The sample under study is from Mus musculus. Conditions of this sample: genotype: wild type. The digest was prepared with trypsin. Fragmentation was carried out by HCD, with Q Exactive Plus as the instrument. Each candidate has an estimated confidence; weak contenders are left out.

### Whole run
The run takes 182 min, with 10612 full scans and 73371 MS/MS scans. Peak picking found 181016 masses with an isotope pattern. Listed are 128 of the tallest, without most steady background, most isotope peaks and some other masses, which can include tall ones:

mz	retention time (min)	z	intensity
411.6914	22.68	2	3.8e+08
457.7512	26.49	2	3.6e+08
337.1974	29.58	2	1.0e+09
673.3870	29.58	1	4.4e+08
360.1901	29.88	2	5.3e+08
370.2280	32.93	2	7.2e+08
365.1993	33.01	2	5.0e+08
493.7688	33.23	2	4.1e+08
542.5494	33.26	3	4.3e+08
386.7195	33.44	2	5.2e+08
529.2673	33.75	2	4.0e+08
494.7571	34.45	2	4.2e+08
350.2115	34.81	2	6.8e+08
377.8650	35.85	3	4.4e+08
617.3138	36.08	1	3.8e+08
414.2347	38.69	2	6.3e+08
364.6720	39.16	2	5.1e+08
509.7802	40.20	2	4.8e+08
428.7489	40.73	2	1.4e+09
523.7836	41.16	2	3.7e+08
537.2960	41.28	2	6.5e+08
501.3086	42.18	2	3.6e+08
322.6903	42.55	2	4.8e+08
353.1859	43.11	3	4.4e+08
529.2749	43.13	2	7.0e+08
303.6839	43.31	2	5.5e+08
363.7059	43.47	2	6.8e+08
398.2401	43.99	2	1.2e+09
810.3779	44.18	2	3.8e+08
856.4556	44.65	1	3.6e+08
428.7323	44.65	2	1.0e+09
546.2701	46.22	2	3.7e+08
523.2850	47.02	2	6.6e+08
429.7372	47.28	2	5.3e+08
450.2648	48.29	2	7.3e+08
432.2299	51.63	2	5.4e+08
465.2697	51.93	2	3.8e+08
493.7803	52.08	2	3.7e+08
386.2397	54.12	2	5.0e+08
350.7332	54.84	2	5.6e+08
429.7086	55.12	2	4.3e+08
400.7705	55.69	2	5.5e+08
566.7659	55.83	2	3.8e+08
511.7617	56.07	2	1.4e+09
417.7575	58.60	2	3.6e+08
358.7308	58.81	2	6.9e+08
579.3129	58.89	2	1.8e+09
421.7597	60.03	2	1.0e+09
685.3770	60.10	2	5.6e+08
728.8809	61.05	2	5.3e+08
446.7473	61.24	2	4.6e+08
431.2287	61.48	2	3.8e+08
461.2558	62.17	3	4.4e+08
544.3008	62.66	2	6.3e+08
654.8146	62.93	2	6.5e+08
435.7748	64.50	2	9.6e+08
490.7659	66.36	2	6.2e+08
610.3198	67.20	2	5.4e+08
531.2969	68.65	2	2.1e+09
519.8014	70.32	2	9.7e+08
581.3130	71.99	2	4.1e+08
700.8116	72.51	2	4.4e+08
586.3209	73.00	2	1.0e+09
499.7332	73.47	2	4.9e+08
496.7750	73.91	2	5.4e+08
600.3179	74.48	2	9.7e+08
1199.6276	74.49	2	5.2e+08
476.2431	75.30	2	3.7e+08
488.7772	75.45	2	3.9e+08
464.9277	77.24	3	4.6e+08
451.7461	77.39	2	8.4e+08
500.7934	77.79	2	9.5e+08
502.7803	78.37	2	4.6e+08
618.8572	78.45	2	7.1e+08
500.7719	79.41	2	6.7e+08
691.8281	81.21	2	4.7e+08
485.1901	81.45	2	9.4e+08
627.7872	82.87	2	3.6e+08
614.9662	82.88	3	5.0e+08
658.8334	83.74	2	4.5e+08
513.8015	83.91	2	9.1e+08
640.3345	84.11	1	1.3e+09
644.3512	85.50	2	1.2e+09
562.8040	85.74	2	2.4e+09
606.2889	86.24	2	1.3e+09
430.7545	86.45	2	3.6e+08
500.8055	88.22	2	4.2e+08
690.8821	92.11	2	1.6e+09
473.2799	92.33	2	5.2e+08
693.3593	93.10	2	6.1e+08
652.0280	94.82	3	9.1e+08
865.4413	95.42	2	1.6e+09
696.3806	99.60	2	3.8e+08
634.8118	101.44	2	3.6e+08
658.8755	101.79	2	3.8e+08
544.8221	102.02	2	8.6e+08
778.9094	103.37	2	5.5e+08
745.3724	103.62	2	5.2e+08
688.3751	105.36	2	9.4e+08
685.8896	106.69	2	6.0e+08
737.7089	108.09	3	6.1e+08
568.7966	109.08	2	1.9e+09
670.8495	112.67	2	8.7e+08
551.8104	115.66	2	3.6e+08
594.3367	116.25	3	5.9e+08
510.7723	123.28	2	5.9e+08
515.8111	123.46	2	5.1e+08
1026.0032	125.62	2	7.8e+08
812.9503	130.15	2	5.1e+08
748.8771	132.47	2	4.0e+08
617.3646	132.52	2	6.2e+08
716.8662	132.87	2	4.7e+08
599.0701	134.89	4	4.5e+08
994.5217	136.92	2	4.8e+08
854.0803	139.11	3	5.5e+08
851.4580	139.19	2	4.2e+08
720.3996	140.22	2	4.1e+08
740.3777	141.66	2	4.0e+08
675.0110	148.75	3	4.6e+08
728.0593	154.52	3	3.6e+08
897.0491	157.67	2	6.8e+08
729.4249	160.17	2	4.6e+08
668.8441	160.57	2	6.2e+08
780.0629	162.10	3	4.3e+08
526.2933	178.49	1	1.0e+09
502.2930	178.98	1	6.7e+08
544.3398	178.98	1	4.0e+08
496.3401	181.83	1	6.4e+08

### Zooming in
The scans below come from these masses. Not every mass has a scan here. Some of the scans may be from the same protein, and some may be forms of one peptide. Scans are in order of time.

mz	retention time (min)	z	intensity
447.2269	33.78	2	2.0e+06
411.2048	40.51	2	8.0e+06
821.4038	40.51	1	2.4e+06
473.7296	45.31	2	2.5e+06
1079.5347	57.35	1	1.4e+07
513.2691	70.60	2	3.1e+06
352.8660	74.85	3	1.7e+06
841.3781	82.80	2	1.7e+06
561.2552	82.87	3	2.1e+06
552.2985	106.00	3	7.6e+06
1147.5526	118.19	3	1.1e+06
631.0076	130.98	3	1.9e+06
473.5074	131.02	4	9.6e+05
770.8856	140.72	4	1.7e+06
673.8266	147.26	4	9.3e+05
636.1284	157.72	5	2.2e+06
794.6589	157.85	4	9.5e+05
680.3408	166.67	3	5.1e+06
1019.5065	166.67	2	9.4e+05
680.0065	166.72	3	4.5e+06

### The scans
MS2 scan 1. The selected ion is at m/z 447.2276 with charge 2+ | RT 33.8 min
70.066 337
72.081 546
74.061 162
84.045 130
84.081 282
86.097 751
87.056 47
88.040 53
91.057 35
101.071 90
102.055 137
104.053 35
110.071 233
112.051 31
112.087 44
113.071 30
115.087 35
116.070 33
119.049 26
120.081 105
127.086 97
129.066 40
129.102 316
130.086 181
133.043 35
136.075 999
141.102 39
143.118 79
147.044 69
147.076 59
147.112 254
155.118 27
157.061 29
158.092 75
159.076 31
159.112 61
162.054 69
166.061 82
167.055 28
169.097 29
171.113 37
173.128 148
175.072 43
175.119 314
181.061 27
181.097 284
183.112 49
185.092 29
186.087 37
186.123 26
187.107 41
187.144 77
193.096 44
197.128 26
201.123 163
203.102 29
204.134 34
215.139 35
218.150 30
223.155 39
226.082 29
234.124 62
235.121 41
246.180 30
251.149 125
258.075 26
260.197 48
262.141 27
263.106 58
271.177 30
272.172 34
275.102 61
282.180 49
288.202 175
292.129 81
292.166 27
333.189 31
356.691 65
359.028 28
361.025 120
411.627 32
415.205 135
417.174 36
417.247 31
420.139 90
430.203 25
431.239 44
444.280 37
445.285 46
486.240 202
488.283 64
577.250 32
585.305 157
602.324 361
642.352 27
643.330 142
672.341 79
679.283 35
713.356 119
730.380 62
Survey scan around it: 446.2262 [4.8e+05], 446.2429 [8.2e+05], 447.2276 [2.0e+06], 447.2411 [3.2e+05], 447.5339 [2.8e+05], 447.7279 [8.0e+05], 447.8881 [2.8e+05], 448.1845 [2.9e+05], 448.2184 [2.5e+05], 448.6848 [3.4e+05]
Proposed peptides:
* YQNAELR	99%
From: AMP deaminase 2 (Ampd2, Q9DBT5)
Peak annotations:
mz,ion
136.08,immonium Y
86.10,immonium L/I
602.32,y5
175.12,y1
288.20,y2
102.06,immonium E
84.05,immonium E-H2O
713.36,y6-NH3
101.07,immonium Q
292.13,b2
158.09,y1-NH3
356.69,y6-H2O++
488.28,y4
730.38,y6
275.10,b2-NH3
87.06,immonium N
112.09,immonium R-NH3
417.25,y3
271.18,y2-NH3

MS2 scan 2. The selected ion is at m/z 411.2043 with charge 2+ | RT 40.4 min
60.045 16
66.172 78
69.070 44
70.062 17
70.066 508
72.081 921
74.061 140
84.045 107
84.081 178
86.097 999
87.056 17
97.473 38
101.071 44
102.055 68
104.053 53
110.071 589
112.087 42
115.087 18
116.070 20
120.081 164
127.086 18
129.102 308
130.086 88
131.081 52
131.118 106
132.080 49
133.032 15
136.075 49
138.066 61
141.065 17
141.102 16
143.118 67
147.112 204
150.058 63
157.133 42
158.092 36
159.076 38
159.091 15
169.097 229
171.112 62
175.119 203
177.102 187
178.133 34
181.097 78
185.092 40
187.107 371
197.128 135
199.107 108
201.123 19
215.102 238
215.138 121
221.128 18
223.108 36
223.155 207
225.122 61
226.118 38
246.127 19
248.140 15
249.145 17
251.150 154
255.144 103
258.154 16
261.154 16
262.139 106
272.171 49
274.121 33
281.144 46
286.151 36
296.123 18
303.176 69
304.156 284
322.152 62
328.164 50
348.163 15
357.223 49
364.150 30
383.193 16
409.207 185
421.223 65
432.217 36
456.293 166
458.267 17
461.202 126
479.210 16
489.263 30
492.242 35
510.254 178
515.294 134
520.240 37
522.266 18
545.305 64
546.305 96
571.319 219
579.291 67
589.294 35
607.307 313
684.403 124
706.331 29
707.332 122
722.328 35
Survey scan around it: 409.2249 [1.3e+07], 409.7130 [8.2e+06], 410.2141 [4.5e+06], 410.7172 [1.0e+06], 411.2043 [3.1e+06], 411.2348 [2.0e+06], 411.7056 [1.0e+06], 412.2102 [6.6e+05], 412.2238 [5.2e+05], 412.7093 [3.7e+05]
Proposed peptides:
* VDPTFDK	99%
From: Mitochondrial import inner membrane translocase subunit TIM44 (Timm44, O35857)
Peak annotations:
mz,ion
72.08,immonium V
70.07,immonium P
187.11,a2
607.31,y5
129.10,y1-H2O
304.16,y5++
215.10,b2
147.11,y1
409.21,y3
510.25,y4
84.08,immonium K-NH3
120.08,immonium F
74.06,immonium T
461.20,int(DPTF)
262.14,y2
130.09,y1-NH3
492.24,y4-H2O
589.29,y5-H2O
722.33,y6
364.15,int(TFD)

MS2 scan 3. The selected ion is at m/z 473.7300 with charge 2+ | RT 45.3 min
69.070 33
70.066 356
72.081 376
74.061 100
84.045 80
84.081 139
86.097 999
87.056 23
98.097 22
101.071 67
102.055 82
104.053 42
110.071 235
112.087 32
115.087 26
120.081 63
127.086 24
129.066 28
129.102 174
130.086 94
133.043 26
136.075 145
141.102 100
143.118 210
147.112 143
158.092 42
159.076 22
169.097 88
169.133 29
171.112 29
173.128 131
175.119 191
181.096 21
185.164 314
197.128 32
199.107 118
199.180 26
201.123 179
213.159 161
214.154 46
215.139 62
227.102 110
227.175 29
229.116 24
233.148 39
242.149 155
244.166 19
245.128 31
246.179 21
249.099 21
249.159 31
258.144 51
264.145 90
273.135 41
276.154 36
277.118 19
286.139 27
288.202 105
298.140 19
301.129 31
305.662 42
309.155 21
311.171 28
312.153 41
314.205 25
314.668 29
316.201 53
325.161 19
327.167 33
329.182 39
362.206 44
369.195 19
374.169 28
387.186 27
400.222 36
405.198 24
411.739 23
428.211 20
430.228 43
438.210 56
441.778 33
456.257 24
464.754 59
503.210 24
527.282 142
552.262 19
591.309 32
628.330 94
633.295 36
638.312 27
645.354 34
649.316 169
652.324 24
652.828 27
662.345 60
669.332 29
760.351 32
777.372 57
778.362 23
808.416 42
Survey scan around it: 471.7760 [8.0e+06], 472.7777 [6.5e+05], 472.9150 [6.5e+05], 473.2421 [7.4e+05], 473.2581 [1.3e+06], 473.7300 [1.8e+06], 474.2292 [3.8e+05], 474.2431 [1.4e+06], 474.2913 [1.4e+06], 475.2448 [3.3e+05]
Proposed peptides:
* APEPFEEK	99%
From: Large ribosomal subunit protein uL2m (Mrpl2, Q9D773)
Peak annotations:
mz,ion
70.07,immonium P
129.10,y1-H2O
649.32,y5
147.11,y1
84.08,immonium K-NH3
141.10,a2
130.09,y1-NH3
169.10,b2
102.06,immonium E
84.05,immonium E-H2O
120.08,immonium F
438.21,y7++
258.14,y2-H2O
276.15,y2
760.35,y6-H2O
387.19,y3-H2O
405.20,y3
778.36,y6
298.14,b3
552.26,y4
325.16,y5++

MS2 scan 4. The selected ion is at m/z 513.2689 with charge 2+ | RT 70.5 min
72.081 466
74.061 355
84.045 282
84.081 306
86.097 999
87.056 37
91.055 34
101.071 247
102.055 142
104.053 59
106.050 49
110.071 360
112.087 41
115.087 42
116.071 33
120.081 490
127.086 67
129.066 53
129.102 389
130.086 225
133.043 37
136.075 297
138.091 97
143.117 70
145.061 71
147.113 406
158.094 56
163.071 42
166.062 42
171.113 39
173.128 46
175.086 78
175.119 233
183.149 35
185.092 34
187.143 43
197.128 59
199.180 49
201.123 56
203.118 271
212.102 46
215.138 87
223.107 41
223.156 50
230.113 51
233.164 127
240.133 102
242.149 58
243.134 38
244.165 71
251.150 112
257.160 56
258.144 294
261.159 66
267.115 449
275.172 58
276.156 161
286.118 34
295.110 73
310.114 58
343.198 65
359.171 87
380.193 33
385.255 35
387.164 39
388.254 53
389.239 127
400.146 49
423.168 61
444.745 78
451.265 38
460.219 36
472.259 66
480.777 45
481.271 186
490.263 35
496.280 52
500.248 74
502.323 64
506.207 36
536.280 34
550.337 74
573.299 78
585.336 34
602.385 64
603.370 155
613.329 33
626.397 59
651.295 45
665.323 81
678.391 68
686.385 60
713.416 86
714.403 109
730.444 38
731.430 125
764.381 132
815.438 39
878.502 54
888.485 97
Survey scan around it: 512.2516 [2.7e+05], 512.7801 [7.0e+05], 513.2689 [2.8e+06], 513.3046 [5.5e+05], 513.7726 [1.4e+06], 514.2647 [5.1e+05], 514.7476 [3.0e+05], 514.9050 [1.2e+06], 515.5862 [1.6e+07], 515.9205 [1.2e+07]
Proposed peptides:
* M[+15.9949]FQTLIQ[+0.9840]K	95%
From: ATP synthase F(0) complex subunit j, mitochondrial (Atp5mj, P56379)
Peak annotations:
mz,ion
86.10,immonium L/I
120.08,immonium F
267.12,a2
147.11,y1
129.10,y1-H2O
74.06,immonium T
84.08,immonium K-NH3
258.14,y2-H2O
84.05,immonium Q-NH3
101.07,immonium Q
130.09,y1-NH3
481.27,p-CH4SO++
276.16,y2
603.37,y5
389.24,y3
731.43,y6
714.40,y6-NH3
359.17,b3-CH4SO
713.42,y6-H2O
573.30,b5-CH4SO
295.11,b2
343.20,int(QTL)
502.32,y4
423.17,b3
686.39,b6-CH4SO
104.05,immonium M
878.50,y7
506.21,b4-H2O
460.22,b4-CH4SO
490.26,int(FQTL)

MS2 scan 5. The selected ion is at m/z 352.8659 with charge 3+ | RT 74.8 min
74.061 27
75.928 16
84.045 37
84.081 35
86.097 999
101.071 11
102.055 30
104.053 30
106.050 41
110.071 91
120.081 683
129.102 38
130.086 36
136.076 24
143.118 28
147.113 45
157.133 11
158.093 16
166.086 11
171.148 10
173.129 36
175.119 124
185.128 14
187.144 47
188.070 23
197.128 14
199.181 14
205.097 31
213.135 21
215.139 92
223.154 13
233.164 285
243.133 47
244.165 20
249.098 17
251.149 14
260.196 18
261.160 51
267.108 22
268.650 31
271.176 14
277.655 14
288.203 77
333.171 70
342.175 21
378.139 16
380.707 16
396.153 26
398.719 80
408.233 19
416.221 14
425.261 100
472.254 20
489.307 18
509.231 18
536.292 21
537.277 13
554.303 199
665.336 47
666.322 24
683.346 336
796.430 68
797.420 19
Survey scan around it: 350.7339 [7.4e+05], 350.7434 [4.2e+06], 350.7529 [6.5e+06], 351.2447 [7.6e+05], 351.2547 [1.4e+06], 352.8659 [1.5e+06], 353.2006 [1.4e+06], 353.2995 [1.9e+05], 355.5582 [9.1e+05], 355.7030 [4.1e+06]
Proposed peptides:
* LFLEEHIR	99%
From: Protein FAM81A (Fam81a, Q3UXZ6)
Peak annotations:
mz,ion
86.10,immonium L/I
120.08,immonium F
683.35,y5
233.16,a2
554.30,y4
175.12,y1
425.26,y3
215.14,int(LE-CO)
110.07,immonium H
398.72,y6++
288.20,y2
333.17,y5-H2O++
796.43,y6
261.16,b2
665.34,y5-H2O
243.13,int(LE)
84.05,immonium E-H2O
268.65,y4-H2O++
102.06,immonium E
396.15,int(EEH)
666.32,y5-NH3
267.11,int(EH)
342.18,y5++
536.29,y4-H2O
213.14,y3++
472.25,y7++
408.23,y3-NH3
509.23,int(LEEH)
249.10,int(EH-H2O)
378.14,int(EEH-H2O)
158.09,y1-NH3
277.66,y4++
251.15,int(HI)
271.18,y2-NH3
223.15,int(HI-CO)
537.28,y4-NH3

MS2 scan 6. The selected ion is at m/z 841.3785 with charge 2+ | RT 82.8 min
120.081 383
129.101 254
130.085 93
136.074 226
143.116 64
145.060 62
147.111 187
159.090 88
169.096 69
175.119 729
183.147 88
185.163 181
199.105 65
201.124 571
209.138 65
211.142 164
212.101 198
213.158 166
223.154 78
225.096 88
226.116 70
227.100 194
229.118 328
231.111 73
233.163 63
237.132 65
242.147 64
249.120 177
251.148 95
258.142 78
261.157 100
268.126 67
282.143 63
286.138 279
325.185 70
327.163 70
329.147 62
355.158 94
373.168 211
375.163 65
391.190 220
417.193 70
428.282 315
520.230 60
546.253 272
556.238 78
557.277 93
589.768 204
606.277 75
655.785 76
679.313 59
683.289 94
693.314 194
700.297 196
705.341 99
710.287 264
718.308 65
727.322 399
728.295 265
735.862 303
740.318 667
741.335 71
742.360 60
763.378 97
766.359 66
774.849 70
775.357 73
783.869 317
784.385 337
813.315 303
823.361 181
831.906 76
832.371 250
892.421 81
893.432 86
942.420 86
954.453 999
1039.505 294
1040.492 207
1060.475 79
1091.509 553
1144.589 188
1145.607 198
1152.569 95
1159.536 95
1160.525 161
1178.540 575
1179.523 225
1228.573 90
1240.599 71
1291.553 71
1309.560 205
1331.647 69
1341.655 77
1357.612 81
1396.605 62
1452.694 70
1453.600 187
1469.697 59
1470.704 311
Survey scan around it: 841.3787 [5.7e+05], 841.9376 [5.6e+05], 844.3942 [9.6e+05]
Proposed peptides:
* DLGSMSHLTGYETDR	99%
From: Ubiquinone biosynthesis monooxygenase COQ6, mitochondrial (Coq6, Q8R1S0)
Peak annotations:
mz,ion
954.45,y8
175.12,y1
740.32,y6
1178.54,y10
201.12,a2
1091.51,y9
727.32,y13++
229.12,b2
783.87,y14++
286.14,b3
546.25,y9++
728.30,b7
710.29,b7-H2O
832.37,p-H2O++
136.07,immonium Y
391.19,y3
373.17,b4
1309.56,y11
589.77,y10++
1453.60,y13
823.36,b8-H2O
1160.53,y10-H2O
251.15,int(HL)
683.29,y5
355.16,b4-H2O
225.10,int(SH)
942.42,b9
223.15,int(HL-CO)
258.14,a3
775.36,y14-NH3++
1291.55,b12
774.85,y14-H2O++
268.13,b3-H2O
718.31,y13-H2O++
145.06,int(GS)
1396.61,y12
520.23,y4

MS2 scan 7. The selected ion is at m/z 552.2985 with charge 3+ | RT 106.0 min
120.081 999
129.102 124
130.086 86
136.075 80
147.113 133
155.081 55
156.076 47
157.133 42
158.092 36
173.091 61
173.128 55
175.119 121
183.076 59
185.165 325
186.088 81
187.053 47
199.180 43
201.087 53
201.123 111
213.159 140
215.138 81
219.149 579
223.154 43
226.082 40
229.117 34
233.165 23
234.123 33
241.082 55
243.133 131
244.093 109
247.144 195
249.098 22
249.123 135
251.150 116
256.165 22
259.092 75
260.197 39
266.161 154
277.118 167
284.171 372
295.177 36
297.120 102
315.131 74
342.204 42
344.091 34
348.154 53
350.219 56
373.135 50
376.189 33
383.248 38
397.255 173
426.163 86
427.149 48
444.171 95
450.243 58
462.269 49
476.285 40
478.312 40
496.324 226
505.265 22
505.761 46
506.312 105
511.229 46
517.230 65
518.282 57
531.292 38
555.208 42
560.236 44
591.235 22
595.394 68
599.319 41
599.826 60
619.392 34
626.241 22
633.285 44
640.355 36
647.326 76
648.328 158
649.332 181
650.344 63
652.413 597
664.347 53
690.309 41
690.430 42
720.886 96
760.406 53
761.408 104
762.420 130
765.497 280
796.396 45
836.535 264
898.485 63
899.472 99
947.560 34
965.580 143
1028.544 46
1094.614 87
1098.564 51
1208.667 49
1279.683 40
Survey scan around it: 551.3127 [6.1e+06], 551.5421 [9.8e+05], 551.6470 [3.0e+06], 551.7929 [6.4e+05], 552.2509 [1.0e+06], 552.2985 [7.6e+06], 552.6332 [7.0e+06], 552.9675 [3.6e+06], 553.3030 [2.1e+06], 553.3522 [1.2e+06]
Proposed peptides:
* VFEANEEALGVVLHK	99%
From: Mitochondrial import inner membrane translocase subunit TIM44 (Timm44, O35857)
Peak annotations:
mz,ion
120.08,immonium F
652.41,y6
219.15,a2
284.17,y2
185.17,int(VL-CO)
765.50,y7
836.54,y8
496.32,y4
247.14,b2
397.26,y3
277.12,int(FE)
266.16,y2-H2O
965.58,y9
213.16,int(VL)
249.12,int(FE-CO)
147.11,y1
129.10,y1-H2O
251.15,int(LH)
244.09,int(NE)
297.12,int(EAN-H2O)
444.17,int(EANE)
1094.61,y10
130.09,y1-NH3
186.09,int(AN)
259.09,int(EE)
315.13,int(EAN)
595.39,y5
173.09,int(EA-CO)
183.08,int(EA-H2O)
350.22,int(VLH)
241.08,int(EE-H2O)
201.09,int(EA)
348.15,int(FEA)
373.14,int(NEE)
1208.67,y11
223.15,int(LH-CO)
690.31,b6
226.08,int(NE-H2O)
478.31,y4-H2O
383.25,y7++
158.09,int(AN-CO)
640.36,y12++
947.56,y9-H2O
376.19,b3
256.17,int(GVV)

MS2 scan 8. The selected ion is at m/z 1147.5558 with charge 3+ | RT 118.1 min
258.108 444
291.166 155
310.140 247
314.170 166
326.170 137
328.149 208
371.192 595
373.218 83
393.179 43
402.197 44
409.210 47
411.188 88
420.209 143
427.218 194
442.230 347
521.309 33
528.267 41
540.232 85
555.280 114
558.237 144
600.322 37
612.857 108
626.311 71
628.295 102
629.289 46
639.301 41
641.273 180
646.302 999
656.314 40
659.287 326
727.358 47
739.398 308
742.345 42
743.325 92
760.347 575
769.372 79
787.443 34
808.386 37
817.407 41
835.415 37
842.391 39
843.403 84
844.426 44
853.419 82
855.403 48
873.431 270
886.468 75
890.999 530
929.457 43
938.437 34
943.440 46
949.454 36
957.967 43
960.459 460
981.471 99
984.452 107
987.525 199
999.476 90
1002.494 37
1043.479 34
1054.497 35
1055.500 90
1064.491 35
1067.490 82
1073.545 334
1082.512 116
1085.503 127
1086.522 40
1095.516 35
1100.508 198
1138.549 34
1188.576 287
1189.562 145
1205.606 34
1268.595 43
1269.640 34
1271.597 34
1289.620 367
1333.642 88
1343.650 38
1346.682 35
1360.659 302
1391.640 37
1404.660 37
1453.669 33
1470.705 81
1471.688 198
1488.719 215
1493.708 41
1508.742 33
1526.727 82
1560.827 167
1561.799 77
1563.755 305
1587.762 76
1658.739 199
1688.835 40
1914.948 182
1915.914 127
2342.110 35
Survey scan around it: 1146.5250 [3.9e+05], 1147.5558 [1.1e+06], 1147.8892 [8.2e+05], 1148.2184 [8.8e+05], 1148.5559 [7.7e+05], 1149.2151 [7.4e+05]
Proposed peptides:
* [+57.0215]-AELAPETTETPVETPETVQATDLSLNPEEGSK	75%
From: Proline-rich transmembrane protein 2 (Prrt2, E9PUL5), if the peptide is right
Peak annotations:
mz,ion
646.30,y6
371.19,b3
760.35,y7
960.46,y9
258.11,b2
1289.62,y12
442.23,b4
1073.55,y10
659.29,int(PETTET)
1360.66,y13
1188.58,y11
873.43,y8
310.14,int(PET-H2O)
1488.72,y14
328.15,int(PET)
1100.51,b10
1471.69,y14-NH3
427.22,int(ETPV)
314.17,int(ELA)
291.17,y3
558.24,int(PETTE)
420.21,y4
326.17,int(PVE)
555.28,int(PETVQ)
628.30,y6-H2O
743.33,y7-NH3
1526.73,b14
1470.71,y14-H2O
769.37,b7
626.31,int(PETVQA)
943.44,y9-NH3
402.20,y4-H2O
957.97,y18++
528.27,y10-H2O++
1688.84,y16
949.45,y18-NH3++
1064.49,y20-NH3++

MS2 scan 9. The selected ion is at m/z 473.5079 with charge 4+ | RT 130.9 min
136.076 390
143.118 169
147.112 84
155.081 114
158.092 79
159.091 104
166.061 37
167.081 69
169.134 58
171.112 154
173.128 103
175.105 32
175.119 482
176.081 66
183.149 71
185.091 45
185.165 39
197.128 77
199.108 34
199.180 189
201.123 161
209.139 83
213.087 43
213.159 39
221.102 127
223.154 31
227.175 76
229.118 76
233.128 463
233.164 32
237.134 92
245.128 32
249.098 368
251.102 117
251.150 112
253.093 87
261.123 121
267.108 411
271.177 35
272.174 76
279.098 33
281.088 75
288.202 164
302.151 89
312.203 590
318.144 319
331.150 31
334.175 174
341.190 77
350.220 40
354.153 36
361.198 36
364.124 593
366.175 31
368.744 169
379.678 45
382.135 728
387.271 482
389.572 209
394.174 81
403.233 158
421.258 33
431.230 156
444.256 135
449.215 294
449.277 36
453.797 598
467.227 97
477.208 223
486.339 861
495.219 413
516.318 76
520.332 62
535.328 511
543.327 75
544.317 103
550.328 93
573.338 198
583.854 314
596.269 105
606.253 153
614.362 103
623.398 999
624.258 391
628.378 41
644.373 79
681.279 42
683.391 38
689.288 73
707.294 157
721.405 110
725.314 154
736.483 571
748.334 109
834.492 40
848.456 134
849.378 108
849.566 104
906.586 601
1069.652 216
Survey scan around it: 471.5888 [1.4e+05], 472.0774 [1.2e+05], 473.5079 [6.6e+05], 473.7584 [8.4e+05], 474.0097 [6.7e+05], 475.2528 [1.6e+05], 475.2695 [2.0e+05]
Proposed peptides:
* EHDIETPYGLLHVVIR	99%
From: Protein NDRG4 (Ndrg4, Q8BTG7)
Peak annotations:
mz,ion
623.40,y5
486.34,y4
382.14,b3
906.59,y8
453.80,y8++
364.12,b3-H2O
312.20,y5++
736.48,y6
535.33,y9++
175.12,y1
387.27,y3
233.13,int(PY-CO)
495.22,b4
267.11,b2
624.26,b5
136.08,immonium Y
249.10,b2-H2O
318.14,int(PYG)
583.85,y10++
477.21,b4-H2O
1069.65,y9
389.57,y10+++
199.18,int(LL-CO)
334.18,int(YGL)
143.12,int(GL-CO)
368.74,y6++
288.20,y2
201.12,int(DI-CO)
707.29,b6-H2O
431.23,int(PYGL)
725.31,b6
171.11,int(GL)
606.25,b5-H2O
261.12,int(PY)
251.15,int(LH)
596.27,a5
849.57,y7
467.23,a4
237.13,int(HV)
253.09,int(HD)
209.14,int(HV-CO)
158.09,y1-NH3
229.12,int(DI)
227.18,int(LL)
350.22,int(LHV)
213.16,int(VI)
185.17,int(VI-CO)
354.15,b6-H2O++
271.18,y2-NH3
199.11,int(TP)
421.26,int(GLLH)
223.15,int(LH-CO)
366.18,int(HDI)

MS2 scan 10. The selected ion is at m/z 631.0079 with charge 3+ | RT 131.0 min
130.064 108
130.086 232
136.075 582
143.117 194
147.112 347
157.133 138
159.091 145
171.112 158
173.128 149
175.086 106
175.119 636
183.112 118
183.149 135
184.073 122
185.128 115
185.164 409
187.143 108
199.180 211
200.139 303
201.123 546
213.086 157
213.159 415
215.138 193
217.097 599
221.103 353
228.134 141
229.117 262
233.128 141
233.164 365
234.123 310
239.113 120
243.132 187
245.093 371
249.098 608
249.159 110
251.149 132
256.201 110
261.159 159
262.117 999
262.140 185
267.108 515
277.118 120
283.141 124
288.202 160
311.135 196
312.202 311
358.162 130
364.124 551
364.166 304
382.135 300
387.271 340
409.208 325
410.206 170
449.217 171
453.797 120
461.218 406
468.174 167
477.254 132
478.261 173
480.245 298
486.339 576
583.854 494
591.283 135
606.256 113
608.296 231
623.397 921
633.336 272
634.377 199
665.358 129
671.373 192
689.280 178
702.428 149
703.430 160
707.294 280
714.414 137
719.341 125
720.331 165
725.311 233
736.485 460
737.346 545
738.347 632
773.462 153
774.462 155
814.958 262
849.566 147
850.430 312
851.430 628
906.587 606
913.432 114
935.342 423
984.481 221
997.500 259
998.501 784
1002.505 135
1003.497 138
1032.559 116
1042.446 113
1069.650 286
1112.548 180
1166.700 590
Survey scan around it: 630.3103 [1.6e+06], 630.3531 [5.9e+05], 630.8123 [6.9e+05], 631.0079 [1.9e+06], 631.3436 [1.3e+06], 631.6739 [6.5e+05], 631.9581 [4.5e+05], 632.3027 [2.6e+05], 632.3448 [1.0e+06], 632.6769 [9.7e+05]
Same neutral mass as scan 9, in a different charge state and at about the same time. Recurring here: that scan's y5, y5++, y6, y7, y8, y8++, y9 and y10++.
Proposed peptides:
* EHDIETPYGLLHVVIR	99%
From: Protein NDRG4 (Ndrg4, Q8BTG7)
Peak annotations:
mz,ion
623.40,y5
175.12,y1
249.10,b2-H2O
906.59,y8
1166.70,y10
136.08,immonium Y
486.34,y4
364.12,b3-H2O
267.11,b2
583.85,y10++
736.49,y6
387.27,y3
312.20,y5++
382.14,b3
1069.65,y9
707.29,b6-H2O
725.31,b6
634.38,y11++
288.20,y2
849.57,y7
358.16,int(DIE)
239.11,a2
453.80,y8++
1042.45,b9
606.26,b5-H2O
Another precursor seems to contribute: FNFLEQAFDK, 2+, precursor 629.81. Ions: y1 147.11, b2 262.12, y2 262.14, y3 409.21, y4 480.25, y6 737.35, y7 850.43, y8 997.50

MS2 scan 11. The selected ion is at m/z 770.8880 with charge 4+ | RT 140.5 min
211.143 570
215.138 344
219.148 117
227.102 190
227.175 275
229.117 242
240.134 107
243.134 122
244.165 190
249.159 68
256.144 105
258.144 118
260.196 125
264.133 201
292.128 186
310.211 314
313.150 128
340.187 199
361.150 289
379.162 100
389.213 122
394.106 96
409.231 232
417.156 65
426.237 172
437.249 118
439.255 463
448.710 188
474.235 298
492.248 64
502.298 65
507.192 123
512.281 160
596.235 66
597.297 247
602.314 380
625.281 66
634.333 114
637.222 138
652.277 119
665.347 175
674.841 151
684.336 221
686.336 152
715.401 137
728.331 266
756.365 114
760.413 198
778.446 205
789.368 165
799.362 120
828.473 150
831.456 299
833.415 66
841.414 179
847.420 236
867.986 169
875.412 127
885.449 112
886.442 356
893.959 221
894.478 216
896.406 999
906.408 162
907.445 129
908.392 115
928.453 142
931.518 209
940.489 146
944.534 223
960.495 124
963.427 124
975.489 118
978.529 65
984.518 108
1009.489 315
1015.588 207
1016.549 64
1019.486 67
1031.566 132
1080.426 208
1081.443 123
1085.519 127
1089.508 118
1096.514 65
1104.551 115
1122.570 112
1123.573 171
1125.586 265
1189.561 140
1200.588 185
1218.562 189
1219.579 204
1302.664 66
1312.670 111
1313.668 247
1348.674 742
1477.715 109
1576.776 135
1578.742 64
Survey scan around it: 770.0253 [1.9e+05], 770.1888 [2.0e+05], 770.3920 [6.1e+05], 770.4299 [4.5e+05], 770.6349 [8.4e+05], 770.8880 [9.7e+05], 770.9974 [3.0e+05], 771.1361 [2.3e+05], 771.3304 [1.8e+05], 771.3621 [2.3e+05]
Proposed peptides: unassigned

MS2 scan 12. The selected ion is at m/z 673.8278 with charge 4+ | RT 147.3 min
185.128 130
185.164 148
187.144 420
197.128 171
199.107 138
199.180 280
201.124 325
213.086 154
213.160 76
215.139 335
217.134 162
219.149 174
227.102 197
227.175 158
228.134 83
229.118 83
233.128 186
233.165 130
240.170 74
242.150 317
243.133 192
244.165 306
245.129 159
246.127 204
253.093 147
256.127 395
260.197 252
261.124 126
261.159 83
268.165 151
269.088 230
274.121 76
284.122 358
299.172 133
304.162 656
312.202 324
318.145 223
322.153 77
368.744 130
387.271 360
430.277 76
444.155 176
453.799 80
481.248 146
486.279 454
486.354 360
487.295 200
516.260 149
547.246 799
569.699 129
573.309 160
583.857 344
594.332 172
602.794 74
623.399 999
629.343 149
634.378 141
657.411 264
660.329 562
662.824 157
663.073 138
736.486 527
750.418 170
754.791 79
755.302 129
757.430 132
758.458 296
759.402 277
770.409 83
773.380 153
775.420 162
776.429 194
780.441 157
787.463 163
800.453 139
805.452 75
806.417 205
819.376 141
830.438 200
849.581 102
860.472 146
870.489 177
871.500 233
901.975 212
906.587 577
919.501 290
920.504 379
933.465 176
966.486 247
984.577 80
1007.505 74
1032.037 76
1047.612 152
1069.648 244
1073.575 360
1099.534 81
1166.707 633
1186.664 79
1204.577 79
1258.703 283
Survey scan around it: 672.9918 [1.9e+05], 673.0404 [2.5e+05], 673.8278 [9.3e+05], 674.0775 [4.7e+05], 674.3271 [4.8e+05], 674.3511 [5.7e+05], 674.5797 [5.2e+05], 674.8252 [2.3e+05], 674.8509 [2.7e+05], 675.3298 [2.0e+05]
Compared with scan 9, the neutral mass is about 801.28 Da heavier. Recurring here: that scan's y5++, y6, y6++, y7, y8, y8++, y9 and y10++.
Proposed peptides:
* [+57.0215]-PEC[+57.0215]WDGEHDIETPYGLLHVVIR	65%
* PE[+57.0215]C[+57.0215]WDGEHDIETPYGLLHVVIR	5%
From: Protein NDRG4 (Ndrg4, Q8BTG7), if the peptide is right
Peak annotations, assuming the first:
mz,ion
623.40,y5
1166.71,y10
906.59,y8
736.49,y6
256.13,a2
387.27,y3
284.12,b2
583.86,y10++
312.20,y5++
1069.65,y9
318.15,int(PYG)
444.16,b3
634.38,y11++
368.74,y6++
849.58,y7
453.80,y8++
754.79,b12-H2O++
1032.04,y18++

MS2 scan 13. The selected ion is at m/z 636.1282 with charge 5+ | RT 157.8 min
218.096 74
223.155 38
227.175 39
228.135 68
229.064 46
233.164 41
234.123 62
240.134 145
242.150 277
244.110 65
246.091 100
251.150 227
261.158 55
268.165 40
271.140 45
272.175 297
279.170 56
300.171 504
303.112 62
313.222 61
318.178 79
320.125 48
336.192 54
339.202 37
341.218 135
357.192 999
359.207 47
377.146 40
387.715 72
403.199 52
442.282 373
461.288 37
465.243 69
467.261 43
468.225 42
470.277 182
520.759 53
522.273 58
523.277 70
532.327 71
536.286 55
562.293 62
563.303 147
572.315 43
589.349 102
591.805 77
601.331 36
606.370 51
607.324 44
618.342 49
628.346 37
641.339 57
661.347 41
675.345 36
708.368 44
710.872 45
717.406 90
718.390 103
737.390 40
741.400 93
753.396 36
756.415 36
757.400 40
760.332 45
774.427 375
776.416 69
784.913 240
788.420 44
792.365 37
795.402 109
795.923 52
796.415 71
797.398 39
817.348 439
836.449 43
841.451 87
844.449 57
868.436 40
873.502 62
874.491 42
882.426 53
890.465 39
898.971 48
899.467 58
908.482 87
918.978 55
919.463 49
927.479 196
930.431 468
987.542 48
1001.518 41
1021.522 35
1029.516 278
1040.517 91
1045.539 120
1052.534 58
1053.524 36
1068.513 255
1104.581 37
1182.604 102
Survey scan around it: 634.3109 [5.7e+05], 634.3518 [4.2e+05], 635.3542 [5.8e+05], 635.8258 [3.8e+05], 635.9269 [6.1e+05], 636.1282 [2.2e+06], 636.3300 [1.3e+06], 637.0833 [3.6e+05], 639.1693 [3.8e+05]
Proposed peptides:
* IHPLAGQGVNMGFGDISSLVHHLSTAAFNGK with an M+1 precursor	98%
From: Ubiquinone biosynthesis monooxygenase COQ6, mitochondrial (Coq6, Q8R1S0)
Peak annotations:
mz,ion
774.43,b8
1029.52,y20++
242.15,int(LAG)
784.91,y15++
251.15,b2
927.48,y18++
1045.54,y10
795.40,y8
589.35,b6
1182.60,y11
741.40,y14++
717.41,b7
841.45,y16++
908.48,y9
318.18,y3
591.81,y11++
387.72,b8++
532.33,b5
523.28,y10++
465.24,y4
303.11,int(NMG)
873.50,b9
899.47,y17++ 13C
641.34,y12++
918.98,y18-NH3++
536.29,y5
882.43,b18-H2O++
987.54,b10
320.13,int(FGD)
898.97,y17++
359.21,b7++
271.14,int(GVN)
607.32,y6
708.37,y7
467.26,int(PLAGQ)
377.15,int(GFGD)
757.40,b8-NH3
890.47,y9-H2O
223.16,a2
339.20,int(PLAG)
461.29,b4
756.42,b8-H2O
1021.52,y30+++

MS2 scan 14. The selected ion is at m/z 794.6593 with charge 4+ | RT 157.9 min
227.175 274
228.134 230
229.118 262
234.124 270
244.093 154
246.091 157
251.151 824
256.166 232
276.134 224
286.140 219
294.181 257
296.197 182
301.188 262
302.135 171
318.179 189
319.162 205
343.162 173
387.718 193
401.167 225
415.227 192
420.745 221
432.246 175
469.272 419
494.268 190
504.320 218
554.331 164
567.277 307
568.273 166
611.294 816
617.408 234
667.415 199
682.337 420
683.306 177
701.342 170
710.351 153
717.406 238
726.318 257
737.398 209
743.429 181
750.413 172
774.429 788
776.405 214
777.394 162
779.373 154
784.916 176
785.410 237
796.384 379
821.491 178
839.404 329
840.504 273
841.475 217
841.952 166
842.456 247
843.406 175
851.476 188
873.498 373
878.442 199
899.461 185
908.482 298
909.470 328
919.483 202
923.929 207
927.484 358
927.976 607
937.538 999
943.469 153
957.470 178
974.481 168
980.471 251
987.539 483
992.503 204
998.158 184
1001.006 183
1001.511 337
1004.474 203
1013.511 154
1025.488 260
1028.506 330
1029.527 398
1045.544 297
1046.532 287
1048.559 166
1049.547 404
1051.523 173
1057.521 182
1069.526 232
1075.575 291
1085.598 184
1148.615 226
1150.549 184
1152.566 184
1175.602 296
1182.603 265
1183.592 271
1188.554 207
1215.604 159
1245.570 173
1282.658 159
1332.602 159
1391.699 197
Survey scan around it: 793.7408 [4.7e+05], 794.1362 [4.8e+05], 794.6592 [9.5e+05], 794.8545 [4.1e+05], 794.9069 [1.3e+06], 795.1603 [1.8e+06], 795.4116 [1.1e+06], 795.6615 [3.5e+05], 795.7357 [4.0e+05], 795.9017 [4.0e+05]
Proposed peptides:
* IHPLAGQGVNMGFGDISSLVHHLSTAAFNGK	90%
From: Ubiquinone biosynthesis monooxygenase COQ6, mitochondrial (Coq6, Q8R1S0)
Peak annotations:
mz,ion
251.15,b2
774.43,b8
987.54,b10
1029.53,y20++
873.50,b9
927.48,y18++
1001.51,y19++ 13C
839.40,b17-NH3++
908.48,y9
1045.54,y10
1175.60,b12
1182.60,y11
717.41,b7
286.14,int(GDI)
776.41,y15-NH3++
992.50,y19-NH3++
387.72,b8++
494.27,b10++
318.18,y3
1001.01,y19++
1057.52,b21-NH3++
784.92,y15++
777.39,y8-H2O
943.47,y28+++

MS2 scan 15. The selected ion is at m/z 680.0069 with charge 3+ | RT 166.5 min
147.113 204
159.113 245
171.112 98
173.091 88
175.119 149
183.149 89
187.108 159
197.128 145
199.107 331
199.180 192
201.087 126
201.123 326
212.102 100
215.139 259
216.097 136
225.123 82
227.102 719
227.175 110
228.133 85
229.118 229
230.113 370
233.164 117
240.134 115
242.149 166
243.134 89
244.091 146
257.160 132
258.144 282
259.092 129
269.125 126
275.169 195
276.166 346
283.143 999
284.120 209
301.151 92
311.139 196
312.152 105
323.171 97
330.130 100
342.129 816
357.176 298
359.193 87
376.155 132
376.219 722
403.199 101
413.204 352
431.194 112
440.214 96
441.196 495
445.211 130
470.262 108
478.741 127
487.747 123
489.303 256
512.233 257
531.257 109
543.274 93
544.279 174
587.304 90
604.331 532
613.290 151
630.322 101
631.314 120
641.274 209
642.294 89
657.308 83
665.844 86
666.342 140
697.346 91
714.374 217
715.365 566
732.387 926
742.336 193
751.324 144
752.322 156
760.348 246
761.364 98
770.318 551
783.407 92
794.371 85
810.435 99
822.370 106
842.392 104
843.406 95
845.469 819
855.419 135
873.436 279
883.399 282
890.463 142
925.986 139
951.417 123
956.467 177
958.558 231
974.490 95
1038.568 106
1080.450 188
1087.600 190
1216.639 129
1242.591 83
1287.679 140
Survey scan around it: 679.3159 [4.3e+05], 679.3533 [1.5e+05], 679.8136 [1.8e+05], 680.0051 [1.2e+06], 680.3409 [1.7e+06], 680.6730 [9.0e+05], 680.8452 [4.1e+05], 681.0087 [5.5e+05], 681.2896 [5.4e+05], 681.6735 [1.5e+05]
Proposed peptides:
* FYPEDVAEELIQDITQK	99%
From: Ezrin (Ezr, P26040)
Peak annotations:
mz,ion
283.14,a2
732.39,y6
845.47,y7
342.13,int(PED)
376.22,y3
715.37,y6-NH3
604.33,y5
441.20,int(PEDV)
357.18,int(IQD)
258.14,y2-NH3
512.23,int(PEDVA)
489.30,y4
958.56,y8
714.37,y6-H2O
641.27,int(PEDVAE)
147.11,y1
311.14,b2
275.17,y2
1087.60,y9
1080.45,b9
544.28,y14+++
751.32,b6
1287.68,y11
257.16,y2-H2O
1216.64,y10
951.42,b8
470.26,int(LIQD)
822.37,b7
330.13,int(AEE)
587.30,y5-NH3
359.19,y3-NH3
794.37,a7

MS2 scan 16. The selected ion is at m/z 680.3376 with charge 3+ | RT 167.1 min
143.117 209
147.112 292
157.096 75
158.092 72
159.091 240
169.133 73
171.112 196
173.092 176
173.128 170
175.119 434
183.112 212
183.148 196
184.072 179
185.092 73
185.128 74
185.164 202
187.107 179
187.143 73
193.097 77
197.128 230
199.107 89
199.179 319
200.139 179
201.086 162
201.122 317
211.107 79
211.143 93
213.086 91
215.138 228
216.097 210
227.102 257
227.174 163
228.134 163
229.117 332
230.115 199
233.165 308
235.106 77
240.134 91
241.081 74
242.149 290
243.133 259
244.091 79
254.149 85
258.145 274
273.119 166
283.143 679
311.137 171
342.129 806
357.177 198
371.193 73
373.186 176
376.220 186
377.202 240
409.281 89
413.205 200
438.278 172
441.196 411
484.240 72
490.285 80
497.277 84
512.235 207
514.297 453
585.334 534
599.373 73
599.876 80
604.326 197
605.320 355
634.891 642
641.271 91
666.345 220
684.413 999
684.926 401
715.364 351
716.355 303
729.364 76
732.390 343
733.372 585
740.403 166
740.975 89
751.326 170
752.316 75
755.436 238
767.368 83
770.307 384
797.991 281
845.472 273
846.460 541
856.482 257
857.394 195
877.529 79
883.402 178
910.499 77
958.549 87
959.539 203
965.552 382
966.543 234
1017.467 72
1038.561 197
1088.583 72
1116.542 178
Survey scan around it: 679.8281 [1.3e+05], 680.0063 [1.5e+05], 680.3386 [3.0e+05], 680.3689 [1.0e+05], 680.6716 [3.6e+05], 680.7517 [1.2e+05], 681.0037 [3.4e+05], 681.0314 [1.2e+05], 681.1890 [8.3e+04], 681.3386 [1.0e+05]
Relative to scan 15, this peptide measures about 0.99 Da heavier. Recurring here: that scan's b2, b6 and y1. Moved by the same mass: scan 15's y3 to 377.20, y4 to 490.29, y5 to 605.32, y6 to 733.37, y7 to 846.46.
Proposed peptides:
* FYPEDVAEELIQDITQ[+0.9840]K	95%
From: Ezrin (Ezr, P26040)
Peak annotations:
mz,ion
283.14,a2
733.37,y6
846.46,y7
605.32,y5
715.36,y6-H2O
716.36,y6-NH3
147.11,y1
258.15,y2-H2O
377.20,y3
959.54,y8
311.14,b2
751.33,b6
490.29,y4
1088.58,y9

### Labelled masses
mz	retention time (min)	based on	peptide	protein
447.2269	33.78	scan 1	YQNAELR	Ampd2
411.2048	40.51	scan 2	VDPTFDK	Timm44
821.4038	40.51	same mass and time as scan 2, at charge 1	VDPTFDK	Timm44
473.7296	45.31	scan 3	APEPFEEK	Mrpl2
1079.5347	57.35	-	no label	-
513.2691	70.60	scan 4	M[+15.9949]FQTLIQ[+0.9840]K	Atp5mj
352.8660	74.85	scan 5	LFLEEHIR	Fam81a
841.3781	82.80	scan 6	DLGSMSHLTGYETDR	Coq6
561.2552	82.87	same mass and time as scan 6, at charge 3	DLGSMSHLTGYETDR	Coq6
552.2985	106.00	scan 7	VFEANEEALGVVLHK	Timm44
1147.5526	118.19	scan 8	[+57.0215]-AELAPETTETPVETPETVQATDLSLNPEEGSK (uncertain)	Prrt2, if the peptide is right
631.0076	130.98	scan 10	EHDIETPYGLLHVVIR	Ndrg4
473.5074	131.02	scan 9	EHDIETPYGLLHVVIR	Ndrg4
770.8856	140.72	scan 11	no label	-
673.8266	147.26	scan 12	[+57.0215]-PEC[+57.0215]WDGEHDIETPYGLLHVVIR (uncertain)	Ndrg4, if the peptide is right
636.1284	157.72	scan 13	IHPLAGQGVNMGFGDISSLVHHLSTAAFNGK with an M+1 precursor	Coq6
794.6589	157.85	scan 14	IHPLAGQGVNMGFGDISSLVHHLSTAAFNGK	Coq6
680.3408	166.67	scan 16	FYPEDVAEELIQDITQ[+0.9840]K	Ezr
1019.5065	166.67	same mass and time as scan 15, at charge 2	FYPEDVAEELIQDITQK	Ezr
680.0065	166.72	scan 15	FYPEDVAEELIQDITQK	Ezr

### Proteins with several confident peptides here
- Scans 2 and 7: 2 peptides of Mitochondrial import inner membrane translocase subunit TIM44 (Timm44, O35857). These scans cover residues 223-237 and 306-312 of its 452 residues.
- Scans 6, 13 and 14: 2 peptides of Ubiquinone biosynthesis monooxygenase COQ6, mitochondrial (Coq6, Q8R1S0). These scans cover residues 379-424 of its 476 residues.